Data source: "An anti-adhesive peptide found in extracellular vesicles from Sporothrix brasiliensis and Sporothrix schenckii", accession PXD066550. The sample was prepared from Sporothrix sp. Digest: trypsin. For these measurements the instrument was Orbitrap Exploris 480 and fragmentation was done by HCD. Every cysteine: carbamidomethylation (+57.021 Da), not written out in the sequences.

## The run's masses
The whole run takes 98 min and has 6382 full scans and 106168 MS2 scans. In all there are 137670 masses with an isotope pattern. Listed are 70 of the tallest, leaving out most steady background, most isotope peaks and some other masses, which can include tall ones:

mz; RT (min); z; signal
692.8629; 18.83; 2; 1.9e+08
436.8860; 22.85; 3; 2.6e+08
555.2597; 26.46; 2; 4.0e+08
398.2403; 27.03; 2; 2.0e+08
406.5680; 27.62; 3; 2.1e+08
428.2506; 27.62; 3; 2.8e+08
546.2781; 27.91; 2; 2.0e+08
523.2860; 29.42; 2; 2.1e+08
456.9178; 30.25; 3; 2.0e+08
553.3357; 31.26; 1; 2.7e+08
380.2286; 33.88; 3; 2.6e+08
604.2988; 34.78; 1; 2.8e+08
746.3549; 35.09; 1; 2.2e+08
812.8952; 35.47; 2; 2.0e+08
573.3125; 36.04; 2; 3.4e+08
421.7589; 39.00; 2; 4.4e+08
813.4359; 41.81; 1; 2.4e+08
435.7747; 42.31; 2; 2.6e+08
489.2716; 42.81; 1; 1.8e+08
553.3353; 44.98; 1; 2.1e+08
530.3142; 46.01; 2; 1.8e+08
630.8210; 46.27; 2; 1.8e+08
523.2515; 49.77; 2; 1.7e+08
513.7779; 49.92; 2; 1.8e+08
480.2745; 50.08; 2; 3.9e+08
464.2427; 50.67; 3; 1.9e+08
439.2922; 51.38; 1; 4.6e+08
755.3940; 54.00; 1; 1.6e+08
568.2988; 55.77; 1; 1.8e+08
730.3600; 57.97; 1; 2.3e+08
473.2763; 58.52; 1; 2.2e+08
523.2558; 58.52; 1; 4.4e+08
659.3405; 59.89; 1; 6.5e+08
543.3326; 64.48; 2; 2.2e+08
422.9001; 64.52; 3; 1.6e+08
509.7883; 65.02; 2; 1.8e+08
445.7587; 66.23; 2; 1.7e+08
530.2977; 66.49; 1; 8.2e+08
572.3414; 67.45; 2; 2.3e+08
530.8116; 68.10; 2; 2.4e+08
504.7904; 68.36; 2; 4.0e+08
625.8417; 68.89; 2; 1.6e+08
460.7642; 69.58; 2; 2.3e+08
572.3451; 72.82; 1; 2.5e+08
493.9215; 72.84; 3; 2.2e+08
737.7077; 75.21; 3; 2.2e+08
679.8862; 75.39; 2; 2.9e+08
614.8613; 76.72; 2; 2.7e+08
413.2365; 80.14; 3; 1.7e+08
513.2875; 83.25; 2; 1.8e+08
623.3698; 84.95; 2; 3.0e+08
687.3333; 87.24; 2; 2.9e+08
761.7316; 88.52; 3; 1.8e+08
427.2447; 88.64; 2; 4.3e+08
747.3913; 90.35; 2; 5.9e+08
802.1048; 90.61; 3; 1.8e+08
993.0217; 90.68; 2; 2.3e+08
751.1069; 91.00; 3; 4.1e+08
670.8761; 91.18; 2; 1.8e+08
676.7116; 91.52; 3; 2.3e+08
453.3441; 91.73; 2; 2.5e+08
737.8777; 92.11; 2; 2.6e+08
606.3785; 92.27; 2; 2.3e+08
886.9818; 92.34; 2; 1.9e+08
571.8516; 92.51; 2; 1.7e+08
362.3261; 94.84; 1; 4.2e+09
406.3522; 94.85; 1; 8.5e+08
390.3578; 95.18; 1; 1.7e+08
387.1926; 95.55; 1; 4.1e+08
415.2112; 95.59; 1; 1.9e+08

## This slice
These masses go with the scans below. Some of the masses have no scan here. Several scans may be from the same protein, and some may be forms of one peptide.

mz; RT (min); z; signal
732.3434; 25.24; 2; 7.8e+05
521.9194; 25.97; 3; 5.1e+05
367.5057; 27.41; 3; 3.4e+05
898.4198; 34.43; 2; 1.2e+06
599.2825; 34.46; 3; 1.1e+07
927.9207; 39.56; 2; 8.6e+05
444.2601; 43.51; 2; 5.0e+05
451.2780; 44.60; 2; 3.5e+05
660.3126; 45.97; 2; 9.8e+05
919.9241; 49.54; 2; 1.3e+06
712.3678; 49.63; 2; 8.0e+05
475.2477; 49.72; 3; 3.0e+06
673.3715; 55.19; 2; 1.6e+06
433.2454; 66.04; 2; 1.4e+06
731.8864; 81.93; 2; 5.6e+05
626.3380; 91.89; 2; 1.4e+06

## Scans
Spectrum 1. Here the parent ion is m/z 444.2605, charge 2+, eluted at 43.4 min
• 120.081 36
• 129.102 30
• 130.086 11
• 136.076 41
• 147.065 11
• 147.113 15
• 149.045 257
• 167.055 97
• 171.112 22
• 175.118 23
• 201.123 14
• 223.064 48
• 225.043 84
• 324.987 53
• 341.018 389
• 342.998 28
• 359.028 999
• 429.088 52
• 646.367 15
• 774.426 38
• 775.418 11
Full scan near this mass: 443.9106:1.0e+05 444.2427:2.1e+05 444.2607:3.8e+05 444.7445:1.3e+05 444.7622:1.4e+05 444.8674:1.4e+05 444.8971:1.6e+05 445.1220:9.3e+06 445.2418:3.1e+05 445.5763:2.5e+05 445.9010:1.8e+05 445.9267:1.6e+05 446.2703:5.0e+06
ID: LGAGFAPVR [0.90]
Annotation: 175.118 y1 | 646.367 y6 | 774.426 y8 | 171.112 b2 | 120.081 F immonium

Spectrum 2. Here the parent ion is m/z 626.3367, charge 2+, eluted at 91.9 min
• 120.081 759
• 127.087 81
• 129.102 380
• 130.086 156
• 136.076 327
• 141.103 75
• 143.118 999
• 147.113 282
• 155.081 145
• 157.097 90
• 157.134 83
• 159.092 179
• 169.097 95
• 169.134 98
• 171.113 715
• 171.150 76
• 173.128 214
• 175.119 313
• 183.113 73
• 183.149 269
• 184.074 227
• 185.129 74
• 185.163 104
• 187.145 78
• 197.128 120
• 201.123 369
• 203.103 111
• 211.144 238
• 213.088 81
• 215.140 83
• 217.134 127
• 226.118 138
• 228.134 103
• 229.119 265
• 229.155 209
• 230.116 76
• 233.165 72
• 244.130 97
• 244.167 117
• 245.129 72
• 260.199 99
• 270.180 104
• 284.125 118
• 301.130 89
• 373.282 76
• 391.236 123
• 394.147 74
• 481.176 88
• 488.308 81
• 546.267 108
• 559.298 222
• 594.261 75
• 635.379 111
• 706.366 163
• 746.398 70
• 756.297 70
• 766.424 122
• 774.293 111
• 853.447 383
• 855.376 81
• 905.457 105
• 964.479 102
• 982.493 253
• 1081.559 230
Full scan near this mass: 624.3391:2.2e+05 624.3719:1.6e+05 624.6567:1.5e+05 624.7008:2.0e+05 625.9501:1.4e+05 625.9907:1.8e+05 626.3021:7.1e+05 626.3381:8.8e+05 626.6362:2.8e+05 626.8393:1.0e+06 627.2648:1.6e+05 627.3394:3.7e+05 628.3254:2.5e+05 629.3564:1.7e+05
ID: AVVESMFDLIK [0.99]
Annotation: 147.113 y1 | 260.199 y2 | 373.282 y3 | 488.308 y4 | 635.379 y5 | 766.424 y6 | 853.447 y7 | 982.493 y8 | 1081.559 y9 | 171.113 b2 | 270.180 b3 | 129.102 y1-H2O | 130.086 y1-NH3 | 964.479 y8-H2O | 143.118 a2 | 481.176 internal SMFD | 120.081 F immonium

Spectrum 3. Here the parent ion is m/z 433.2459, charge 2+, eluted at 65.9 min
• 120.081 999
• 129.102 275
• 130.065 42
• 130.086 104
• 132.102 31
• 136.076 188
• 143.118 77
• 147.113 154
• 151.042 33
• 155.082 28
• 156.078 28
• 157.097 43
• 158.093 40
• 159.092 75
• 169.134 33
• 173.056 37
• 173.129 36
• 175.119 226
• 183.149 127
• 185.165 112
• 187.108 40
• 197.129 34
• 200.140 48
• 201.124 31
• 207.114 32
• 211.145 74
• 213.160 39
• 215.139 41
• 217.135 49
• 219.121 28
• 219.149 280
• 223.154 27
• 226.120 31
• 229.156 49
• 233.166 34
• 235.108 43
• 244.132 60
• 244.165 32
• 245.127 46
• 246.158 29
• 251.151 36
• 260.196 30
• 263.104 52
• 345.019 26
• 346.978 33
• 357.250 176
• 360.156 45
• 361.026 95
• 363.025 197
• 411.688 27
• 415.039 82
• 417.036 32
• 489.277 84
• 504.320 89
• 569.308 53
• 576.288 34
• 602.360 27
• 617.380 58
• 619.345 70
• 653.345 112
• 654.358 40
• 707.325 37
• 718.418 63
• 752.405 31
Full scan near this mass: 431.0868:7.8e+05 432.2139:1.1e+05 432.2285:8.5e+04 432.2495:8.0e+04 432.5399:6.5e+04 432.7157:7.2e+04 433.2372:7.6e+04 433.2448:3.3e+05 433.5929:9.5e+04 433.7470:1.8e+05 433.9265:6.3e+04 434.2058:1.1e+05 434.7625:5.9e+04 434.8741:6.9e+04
ID: FVDFPIK [0.99]
Annotation: 147.113 y1 | 260.196 y2 | 357.250 y3 | 504.320 y4 | 619.345 y5 | 718.418 y6 | 129.102 y1-H2O | 130.086 y1-NH3 | 219.149 a2 | 360.156 internal DFP | 120.081 F immonium

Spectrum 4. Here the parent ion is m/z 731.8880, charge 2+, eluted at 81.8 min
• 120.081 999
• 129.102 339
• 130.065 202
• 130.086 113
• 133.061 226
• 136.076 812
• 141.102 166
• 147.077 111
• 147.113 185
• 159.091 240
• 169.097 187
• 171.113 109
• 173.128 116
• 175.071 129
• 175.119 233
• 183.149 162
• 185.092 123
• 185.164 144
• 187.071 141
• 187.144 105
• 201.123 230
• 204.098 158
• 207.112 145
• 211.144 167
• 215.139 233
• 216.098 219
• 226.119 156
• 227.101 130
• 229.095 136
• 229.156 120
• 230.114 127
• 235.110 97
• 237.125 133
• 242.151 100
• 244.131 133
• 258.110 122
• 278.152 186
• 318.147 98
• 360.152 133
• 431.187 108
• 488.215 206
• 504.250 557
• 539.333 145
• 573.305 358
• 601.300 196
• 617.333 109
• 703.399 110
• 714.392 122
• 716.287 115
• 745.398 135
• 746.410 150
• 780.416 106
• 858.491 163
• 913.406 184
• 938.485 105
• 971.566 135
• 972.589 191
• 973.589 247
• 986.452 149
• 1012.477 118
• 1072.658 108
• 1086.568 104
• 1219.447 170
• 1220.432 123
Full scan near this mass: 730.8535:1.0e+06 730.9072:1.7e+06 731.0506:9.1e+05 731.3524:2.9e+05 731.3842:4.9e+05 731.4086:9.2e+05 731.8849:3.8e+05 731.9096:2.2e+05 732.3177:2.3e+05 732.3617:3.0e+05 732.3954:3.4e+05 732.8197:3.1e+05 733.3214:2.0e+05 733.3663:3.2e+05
ID: YAQELLQIPEMK [0.99]
Annotation: 147.113 y1 | 278.152 y2 | 504.250 y4 | 617.333 y5 | 745.398 y6 | 858.491 y7 | 971.566 y8 | 235.110 b2 | 129.102 y1-H2O | 130.086 y1-NH3 | 207.112 a2 | 136.076 Y immonium

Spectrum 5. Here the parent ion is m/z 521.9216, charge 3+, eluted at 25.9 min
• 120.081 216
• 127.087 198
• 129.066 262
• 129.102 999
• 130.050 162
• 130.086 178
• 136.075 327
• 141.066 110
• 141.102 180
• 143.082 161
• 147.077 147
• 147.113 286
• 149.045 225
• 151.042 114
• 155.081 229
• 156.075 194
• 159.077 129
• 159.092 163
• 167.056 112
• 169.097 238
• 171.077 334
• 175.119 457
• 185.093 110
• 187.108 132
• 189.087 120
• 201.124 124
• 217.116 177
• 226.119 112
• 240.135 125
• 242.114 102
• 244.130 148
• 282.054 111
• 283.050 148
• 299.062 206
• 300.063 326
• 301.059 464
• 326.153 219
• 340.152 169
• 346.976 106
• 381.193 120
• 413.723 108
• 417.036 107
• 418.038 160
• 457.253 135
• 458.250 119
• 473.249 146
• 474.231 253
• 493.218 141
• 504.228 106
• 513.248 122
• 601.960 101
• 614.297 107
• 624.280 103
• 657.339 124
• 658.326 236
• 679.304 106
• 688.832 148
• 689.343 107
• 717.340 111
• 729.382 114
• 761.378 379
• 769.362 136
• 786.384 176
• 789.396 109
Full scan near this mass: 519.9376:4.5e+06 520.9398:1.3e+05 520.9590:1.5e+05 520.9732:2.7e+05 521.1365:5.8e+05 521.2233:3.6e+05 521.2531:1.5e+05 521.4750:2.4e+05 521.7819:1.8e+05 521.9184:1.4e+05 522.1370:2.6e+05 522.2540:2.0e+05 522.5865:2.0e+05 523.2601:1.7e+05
ID: PSGHNWVQGQGSGPR [0.99]
Annotation: 175.119 y1 | 473.249 y5 | 658.326 y7 | 786.384 y8 | 185.093 b2 | 242.114 b3 | 493.218 b5 | 679.304 b6 | 340.152 b6 2+ | 769.362 y8-NH3 | 159.092 W immonium

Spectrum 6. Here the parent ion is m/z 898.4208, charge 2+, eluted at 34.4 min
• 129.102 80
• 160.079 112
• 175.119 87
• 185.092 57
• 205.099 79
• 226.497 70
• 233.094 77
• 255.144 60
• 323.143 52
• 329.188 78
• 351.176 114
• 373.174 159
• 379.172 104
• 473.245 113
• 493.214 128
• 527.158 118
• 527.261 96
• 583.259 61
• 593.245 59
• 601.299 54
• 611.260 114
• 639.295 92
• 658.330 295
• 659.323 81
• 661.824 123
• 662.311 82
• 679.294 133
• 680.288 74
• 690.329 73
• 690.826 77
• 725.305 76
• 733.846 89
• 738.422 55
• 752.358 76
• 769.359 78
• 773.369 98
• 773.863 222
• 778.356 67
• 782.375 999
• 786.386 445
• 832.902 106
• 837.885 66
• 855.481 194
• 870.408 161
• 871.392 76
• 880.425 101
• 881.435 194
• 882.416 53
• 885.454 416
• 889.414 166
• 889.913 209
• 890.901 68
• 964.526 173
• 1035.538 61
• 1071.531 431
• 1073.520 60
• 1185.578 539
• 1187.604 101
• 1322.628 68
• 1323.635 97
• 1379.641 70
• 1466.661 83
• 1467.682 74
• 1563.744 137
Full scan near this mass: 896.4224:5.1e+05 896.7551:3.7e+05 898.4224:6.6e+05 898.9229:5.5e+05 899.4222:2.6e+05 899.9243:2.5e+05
Against scan 5, this peptide measures about 232.08 Da heavier. Shared peaks include that scan's y1, y5, y7 and y8. Moved by the same mass: that scan's b5 to 725.305 (b7 here).
ID: MTPSGHNWVQGQGSGPR [0.99]
Annotation: 175.119 y1 | 329.188 y3 | 473.245 y5 | 601.299 y6 | 658.330 y7 | 786.386 y8 | 885.454 y9 | 1071.531 y10 | 1185.578 y11 | 1322.628 y12 | 661.824 y12 2+ | 1379.641 y13 | 690.329 y13 2+ | 1466.661 y14 | 733.846 y14 2+ | 1563.744 y15 | 782.375 y15 2+ | 832.902 y16 2+ | 233.094 b2 | 611.260 b6 | 725.305 b7 | 662.311 b12 2+ | 255.144 y2-NH3 | 769.359 y8-NH3 | 527.261 y10-H2O 2+ | 773.369 y15-H2O 2+ | 773.863 y15-NH3 2+ | 593.245 b6-H2O | 205.099 a2 | 889.414 prec-H2O 2+ | 889.913 prec-NH3 2+ | 185.092 internal PS | 379.172 internal PSGH | 493.214 internal PSGHN | 679.294 internal PSGHNW | 690.826 y13 2+ 13C | 1323.635 y12 13C

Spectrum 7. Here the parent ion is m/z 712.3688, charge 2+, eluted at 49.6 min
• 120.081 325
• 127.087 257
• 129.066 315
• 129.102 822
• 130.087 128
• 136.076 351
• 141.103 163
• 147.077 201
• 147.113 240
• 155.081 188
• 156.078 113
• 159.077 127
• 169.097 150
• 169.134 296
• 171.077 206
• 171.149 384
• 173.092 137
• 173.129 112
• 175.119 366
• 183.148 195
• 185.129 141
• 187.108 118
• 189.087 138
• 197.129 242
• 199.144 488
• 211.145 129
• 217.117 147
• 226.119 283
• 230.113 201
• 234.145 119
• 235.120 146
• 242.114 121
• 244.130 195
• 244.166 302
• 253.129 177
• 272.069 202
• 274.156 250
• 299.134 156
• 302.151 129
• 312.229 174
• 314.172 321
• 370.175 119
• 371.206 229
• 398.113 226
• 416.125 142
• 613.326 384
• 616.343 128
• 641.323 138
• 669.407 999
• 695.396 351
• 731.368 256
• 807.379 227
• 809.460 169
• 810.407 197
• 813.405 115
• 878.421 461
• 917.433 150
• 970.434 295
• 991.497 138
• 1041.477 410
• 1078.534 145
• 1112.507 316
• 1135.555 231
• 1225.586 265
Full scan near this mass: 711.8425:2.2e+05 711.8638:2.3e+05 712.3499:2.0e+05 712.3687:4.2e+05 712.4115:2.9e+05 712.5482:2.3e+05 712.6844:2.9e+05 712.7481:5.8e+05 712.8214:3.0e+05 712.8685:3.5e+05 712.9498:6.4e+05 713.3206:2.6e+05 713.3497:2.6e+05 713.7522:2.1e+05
ID: VVLAACSWQRPH [0.99]
Annotation: 156.078 y1 | 253.129 y2 | 810.407 y6 | 970.434 y7 | 1041.477 y8 | 1112.507 y9 | 1225.586 y10 | 199.144 b2 | 312.229 b3 | 235.120 y2-H2O | 171.149 a2

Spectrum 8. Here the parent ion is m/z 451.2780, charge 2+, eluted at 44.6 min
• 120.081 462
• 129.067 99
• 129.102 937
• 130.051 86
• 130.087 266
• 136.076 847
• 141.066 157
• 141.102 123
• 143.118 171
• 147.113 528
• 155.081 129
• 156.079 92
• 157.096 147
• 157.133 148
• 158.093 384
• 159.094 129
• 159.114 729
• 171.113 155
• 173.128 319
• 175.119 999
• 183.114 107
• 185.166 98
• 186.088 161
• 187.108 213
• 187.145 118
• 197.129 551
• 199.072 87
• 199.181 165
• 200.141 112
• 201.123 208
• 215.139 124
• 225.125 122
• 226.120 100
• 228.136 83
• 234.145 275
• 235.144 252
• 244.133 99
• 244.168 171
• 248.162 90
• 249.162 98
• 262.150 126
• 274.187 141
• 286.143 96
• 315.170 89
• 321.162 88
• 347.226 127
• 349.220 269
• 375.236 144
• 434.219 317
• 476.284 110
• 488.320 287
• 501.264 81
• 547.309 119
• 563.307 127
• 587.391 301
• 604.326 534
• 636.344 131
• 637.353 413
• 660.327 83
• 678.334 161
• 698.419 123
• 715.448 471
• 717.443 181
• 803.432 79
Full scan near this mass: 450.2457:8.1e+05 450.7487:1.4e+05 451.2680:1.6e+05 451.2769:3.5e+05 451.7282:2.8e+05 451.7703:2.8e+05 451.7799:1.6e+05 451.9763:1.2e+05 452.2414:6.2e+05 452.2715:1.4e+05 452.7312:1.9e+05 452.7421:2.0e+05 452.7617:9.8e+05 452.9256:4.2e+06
ID: SVQVLLSR [0.99]
Annotation: 175.119 y1 | 262.150 y2 | 375.236 y3 | 488.320 y4 | 587.391 y5 | 715.448 y6 | 187.108 b2 | 315.170 b3 | 158.093 y1-NH3 | 698.419 y6-NH3 | 349.220 y6-H2O 2+ | 159.114 a2

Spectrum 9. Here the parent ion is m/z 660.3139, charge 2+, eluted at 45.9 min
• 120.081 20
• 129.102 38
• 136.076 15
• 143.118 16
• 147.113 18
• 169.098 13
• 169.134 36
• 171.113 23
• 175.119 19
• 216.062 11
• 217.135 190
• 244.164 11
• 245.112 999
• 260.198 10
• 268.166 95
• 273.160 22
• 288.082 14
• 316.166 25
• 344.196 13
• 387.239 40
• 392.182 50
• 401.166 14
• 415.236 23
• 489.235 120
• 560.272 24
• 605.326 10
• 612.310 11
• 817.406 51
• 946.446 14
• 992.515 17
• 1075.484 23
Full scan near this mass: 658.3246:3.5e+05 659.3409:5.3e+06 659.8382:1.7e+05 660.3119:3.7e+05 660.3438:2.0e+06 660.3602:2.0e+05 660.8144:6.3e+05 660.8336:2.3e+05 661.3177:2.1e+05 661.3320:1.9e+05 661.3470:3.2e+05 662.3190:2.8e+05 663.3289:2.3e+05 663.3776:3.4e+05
ID: LMEEPDELSTR [0.99]
Annotation: 175.119 y1 | 605.326 y5 | 817.406 y7 | 946.446 y8 | 1075.484 y9 | 217.135 a2

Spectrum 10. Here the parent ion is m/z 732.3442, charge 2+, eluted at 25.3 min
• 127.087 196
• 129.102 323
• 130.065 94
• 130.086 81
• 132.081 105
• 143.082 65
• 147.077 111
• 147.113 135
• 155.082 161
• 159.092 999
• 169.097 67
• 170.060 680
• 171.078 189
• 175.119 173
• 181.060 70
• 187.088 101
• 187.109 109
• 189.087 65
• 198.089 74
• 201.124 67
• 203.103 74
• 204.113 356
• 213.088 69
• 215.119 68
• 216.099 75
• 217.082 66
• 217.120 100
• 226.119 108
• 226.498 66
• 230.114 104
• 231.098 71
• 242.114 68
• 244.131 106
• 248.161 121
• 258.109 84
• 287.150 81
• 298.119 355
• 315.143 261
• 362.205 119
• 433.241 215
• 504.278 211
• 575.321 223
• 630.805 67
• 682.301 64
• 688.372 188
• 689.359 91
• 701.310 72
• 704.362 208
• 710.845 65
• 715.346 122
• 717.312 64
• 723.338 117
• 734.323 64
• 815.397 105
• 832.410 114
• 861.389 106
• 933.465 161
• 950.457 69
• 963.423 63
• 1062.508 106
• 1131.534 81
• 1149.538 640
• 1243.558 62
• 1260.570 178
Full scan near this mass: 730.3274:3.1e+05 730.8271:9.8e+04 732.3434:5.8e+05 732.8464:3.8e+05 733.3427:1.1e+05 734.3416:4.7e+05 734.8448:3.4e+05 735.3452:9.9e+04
ID: WQSETQEAAANTK [0.99]
Annotation: 147.113 y1 | 248.161 y2 | 362.205 y3 | 433.241 y4 | 504.278 y5 | 575.321 y6 | 704.362 y7 | 832.410 y8 | 933.465 y9 | 1062.508 y10 | 1149.538 y11 | 315.143 b2 | 129.102 y1-H2O | 130.086 y1-NH3 | 815.397 y8-NH3 | 1131.534 y11-H2O | 1260.570 y12-NH3 | 298.119 b2-NH3 | 287.150 a2 | 723.338 prec-H2O 2+ | 143.082 internal AA | 189.087 internal SE-CO | 198.089 internal QS-H2O | 203.103 internal ET-CO | 213.088 internal ET-H2O | 216.099 internal QS | 217.082 internal SE | 230.114 internal TQ | 231.098 internal ET | 258.109 internal QE | 159.092 W immonium

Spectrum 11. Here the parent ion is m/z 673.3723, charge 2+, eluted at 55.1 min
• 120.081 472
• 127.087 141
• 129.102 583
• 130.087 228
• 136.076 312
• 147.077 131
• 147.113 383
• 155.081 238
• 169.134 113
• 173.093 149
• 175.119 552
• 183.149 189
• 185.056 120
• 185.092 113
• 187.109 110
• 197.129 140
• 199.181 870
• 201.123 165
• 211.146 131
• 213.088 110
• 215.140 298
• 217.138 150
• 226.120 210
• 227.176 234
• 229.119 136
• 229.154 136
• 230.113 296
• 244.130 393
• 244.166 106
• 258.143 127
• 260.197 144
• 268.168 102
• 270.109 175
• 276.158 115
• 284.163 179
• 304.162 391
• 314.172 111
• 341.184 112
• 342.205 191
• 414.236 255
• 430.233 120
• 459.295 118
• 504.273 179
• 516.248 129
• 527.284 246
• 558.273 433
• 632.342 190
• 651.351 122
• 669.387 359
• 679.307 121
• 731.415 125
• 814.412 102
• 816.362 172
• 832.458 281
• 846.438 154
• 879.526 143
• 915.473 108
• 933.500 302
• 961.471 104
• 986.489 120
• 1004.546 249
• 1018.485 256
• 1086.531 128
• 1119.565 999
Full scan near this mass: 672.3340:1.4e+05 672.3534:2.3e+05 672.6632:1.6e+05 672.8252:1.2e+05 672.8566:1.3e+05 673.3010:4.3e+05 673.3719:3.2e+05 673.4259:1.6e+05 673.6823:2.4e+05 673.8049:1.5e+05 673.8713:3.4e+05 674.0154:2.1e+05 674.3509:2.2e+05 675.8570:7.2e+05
ID: IIDATTVQSIER [0.99]
Annotation: 175.119 y1 | 304.162 y2 | 504.273 y4 | 632.342 y5 | 731.415 y6 | 832.458 y7 | 933.500 y8 | 1004.546 y9 | 1119.565 y10 | 227.176 b2 | 342.205 b3 | 915.473 y8-H2O | 199.181 a2 | 430.233 internal TTVQ

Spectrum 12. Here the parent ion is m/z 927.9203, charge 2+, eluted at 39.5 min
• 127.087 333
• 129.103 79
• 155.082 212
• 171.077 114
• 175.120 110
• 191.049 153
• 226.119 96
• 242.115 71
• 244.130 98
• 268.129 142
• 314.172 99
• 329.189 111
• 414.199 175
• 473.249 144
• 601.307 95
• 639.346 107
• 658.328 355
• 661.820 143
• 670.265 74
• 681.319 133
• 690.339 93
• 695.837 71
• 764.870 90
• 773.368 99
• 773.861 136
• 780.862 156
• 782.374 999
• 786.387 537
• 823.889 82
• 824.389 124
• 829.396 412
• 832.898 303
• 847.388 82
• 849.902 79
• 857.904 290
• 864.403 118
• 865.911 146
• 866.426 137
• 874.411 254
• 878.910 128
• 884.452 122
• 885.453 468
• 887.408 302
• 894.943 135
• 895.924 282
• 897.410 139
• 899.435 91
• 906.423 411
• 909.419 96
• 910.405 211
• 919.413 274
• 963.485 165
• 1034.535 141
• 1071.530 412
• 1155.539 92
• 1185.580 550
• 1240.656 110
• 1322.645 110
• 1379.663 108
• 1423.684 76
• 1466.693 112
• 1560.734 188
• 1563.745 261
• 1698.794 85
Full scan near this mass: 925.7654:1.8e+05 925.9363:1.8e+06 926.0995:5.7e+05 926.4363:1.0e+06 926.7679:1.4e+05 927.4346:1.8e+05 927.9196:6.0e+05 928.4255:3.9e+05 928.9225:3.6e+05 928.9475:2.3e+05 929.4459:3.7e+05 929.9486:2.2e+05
Compared with scan 6, this peptide measures about 59.00 Da heavier. Shared peaks include that scan's y11, y12, y12 2+, y13, y13 2+, y15, y15 2+ and y16 2+. Moved by the same mass: that scan's b6 to 670.265.
ID: [Carbamyl]-M[Oxidation]TPSGHNWVQGQGSGPR [0.90]
Annotation: 175.120 y1 | 329.189 y3 | 473.249 y5 | 601.307 y6 | 658.328 y7 | 786.387 y8 | 885.453 y9 | 1071.530 y10 | 1185.580 y11 | 1322.645 y12 | 661.820 y12 2+ | 1379.663 y13 | 690.339 y13 2+ | 1466.693 y14 | 1563.745 y15 | 782.374 y15 2+ | 832.898 y16 2+ | 191.049 b1 | 670.265 b6 | 681.319 y13-H2O 2+ | 773.368 y15-H2O 2+ | 773.861 y15-NH3 2+ | 823.889 y16-H2O 2+ | 824.389 y16-NH3 2+ | 895.924 prec-CH4SO 2+ | 919.413 prec-NH3 2+ | 127.087 internal GP-CO | 155.082 internal GP | 242.115 internal PSG

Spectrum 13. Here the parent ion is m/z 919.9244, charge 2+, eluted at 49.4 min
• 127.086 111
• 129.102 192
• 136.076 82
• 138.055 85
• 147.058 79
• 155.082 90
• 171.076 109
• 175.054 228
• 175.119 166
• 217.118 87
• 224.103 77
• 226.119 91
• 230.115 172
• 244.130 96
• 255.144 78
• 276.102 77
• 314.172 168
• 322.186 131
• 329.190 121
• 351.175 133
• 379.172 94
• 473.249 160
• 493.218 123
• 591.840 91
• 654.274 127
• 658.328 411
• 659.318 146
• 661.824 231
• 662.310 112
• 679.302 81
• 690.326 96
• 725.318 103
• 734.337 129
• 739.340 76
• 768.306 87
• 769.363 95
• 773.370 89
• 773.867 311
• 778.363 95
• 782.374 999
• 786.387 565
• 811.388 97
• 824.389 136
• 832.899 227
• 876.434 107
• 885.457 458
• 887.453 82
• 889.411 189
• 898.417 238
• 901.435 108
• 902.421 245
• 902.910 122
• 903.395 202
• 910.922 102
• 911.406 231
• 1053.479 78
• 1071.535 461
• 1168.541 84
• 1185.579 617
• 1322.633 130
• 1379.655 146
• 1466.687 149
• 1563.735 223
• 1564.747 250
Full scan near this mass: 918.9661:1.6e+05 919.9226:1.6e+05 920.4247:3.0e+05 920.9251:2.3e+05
Compared with scan 12, the neutral mass is about 15.99 Da lighter. Shared peaks include that scan's y12, y12 2+, y13, y13 2+, y14, y15, y15 2+ and y16 2+. Shifted by that mass: scan 12's b1 to 175.054, b6 to 654.274.
ID: [Carbamyl]-MTPSGHNWVQGQGSGPR [0.90]
Annotation: 175.119 y1 | 329.190 y3 | 473.249 y5 | 658.328 y7 | 786.387 y8 | 885.457 y9 | 1071.535 y10 | 1185.579 y11 | 1322.633 y12 | 661.824 y12 2+ | 1379.655 y13 | 690.326 y13 2+ | 1466.687 y14 | 1563.735 y15 | 782.374 y15 2+ | 832.899 y16 2+ | 175.054 b1 | 276.102 b2 | 654.274 b6 | 768.306 b7 | 255.144 y2-NH3 | 769.363 y8-NH3 | 1168.541 y11-NH3 | 773.370 y15-H2O 2+ | 773.867 y15-NH3 2+ | 824.389 y16-NH3 2+ | 147.058 a1 | 910.922 prec-H2O 2+ | 911.406 prec-NH3 2+ | 127.086 internal GP-CO | 155.082 internal GP | 379.172 internal PSGH | 493.218 internal PSGHN | 1564.747 y15 13C

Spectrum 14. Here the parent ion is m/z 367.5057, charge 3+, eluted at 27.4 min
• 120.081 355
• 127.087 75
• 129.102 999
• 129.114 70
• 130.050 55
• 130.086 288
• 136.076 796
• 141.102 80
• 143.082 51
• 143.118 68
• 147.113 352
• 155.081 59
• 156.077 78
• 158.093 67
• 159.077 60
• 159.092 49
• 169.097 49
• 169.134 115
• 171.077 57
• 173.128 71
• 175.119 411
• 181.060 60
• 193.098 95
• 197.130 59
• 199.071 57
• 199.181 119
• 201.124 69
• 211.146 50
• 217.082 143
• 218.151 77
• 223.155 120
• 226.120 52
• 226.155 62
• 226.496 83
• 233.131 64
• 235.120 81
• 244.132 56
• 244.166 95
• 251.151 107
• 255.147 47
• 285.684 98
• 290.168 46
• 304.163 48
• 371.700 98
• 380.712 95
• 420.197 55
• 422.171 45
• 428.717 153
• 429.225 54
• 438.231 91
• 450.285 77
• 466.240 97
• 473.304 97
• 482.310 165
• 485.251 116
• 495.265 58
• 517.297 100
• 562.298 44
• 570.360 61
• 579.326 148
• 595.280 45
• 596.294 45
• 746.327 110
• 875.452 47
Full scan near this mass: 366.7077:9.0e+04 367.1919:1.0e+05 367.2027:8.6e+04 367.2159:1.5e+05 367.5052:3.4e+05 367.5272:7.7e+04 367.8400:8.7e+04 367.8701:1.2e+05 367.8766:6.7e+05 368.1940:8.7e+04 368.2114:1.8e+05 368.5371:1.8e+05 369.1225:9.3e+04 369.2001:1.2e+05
ID: DEGGYEFKR [0.99]
Annotation: 175.119 y1 | 450.285 y3 | 579.326 y4 | 290.168 y4 2+ | 371.700 y5 2+ | 428.717 y7 2+ | 158.093 y1-NH3 | 562.298 y4-NH3 | 217.082 a2 | 120.081 F immonium | 129.114 R immonium | 136.076 Y immonium

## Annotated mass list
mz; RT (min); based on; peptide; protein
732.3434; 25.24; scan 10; WQSETQEAAANTK; SEC21
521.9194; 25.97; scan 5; PSGHNWVQGQGSGPR; TEF3
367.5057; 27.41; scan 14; DEGGYEFKR; SEC21
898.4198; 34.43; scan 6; MTPSGHNWVQGQGSGPR; TEF3
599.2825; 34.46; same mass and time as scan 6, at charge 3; MTPSGHNWVQGQGSGPR; TEF3
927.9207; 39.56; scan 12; [Carbamyl]-M[Oxidation]TPSGHNWVQGQGSGPR; TEF3
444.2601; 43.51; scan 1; LGAGFAPVR; APT1
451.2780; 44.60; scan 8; SVQVLLSR; SEC21
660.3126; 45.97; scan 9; LMEEPDELSTR; a variant or close relative of SEC21
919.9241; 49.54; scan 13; [Carbamyl]-MTPSGHNWVQGQGSGPR; TEF3
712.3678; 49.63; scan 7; VVLAACSWQRPH; TEF3
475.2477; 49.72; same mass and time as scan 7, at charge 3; VVLAACSWQRPH; TEF3
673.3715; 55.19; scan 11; IIDATTVQSIER; SEC21
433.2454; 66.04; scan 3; FVDFPIK; APT1
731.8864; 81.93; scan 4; YAQELLQIPEMK; SEC21
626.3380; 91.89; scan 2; AVVESMFDLIK; SEC21

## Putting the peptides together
- Scans 1 and 3: 2 peptides of adenine phosphoribosyltransferase (APT1, A0ABP0D549, Sporothrix eucalyptigena). These scans cover residues 62-68 and 130-138 of its 232 residues.
- Scans 2, 4, 8, 9, 10, 11 and 14: 7 peptides of Coatomer subunit gamma (SEC21, A0ABP0BJP8, Sporothrix eucalyptigena) or of its close relatives.
- Scans 5, 6, 7, 12 and 13: 3 peptides of Translational elongation factor EF-1 alpha (TEF3, A0ABP0DE26, Sporothrix epigloea). These scans cover residues 915-926 and 981-997 of its 1053 residues.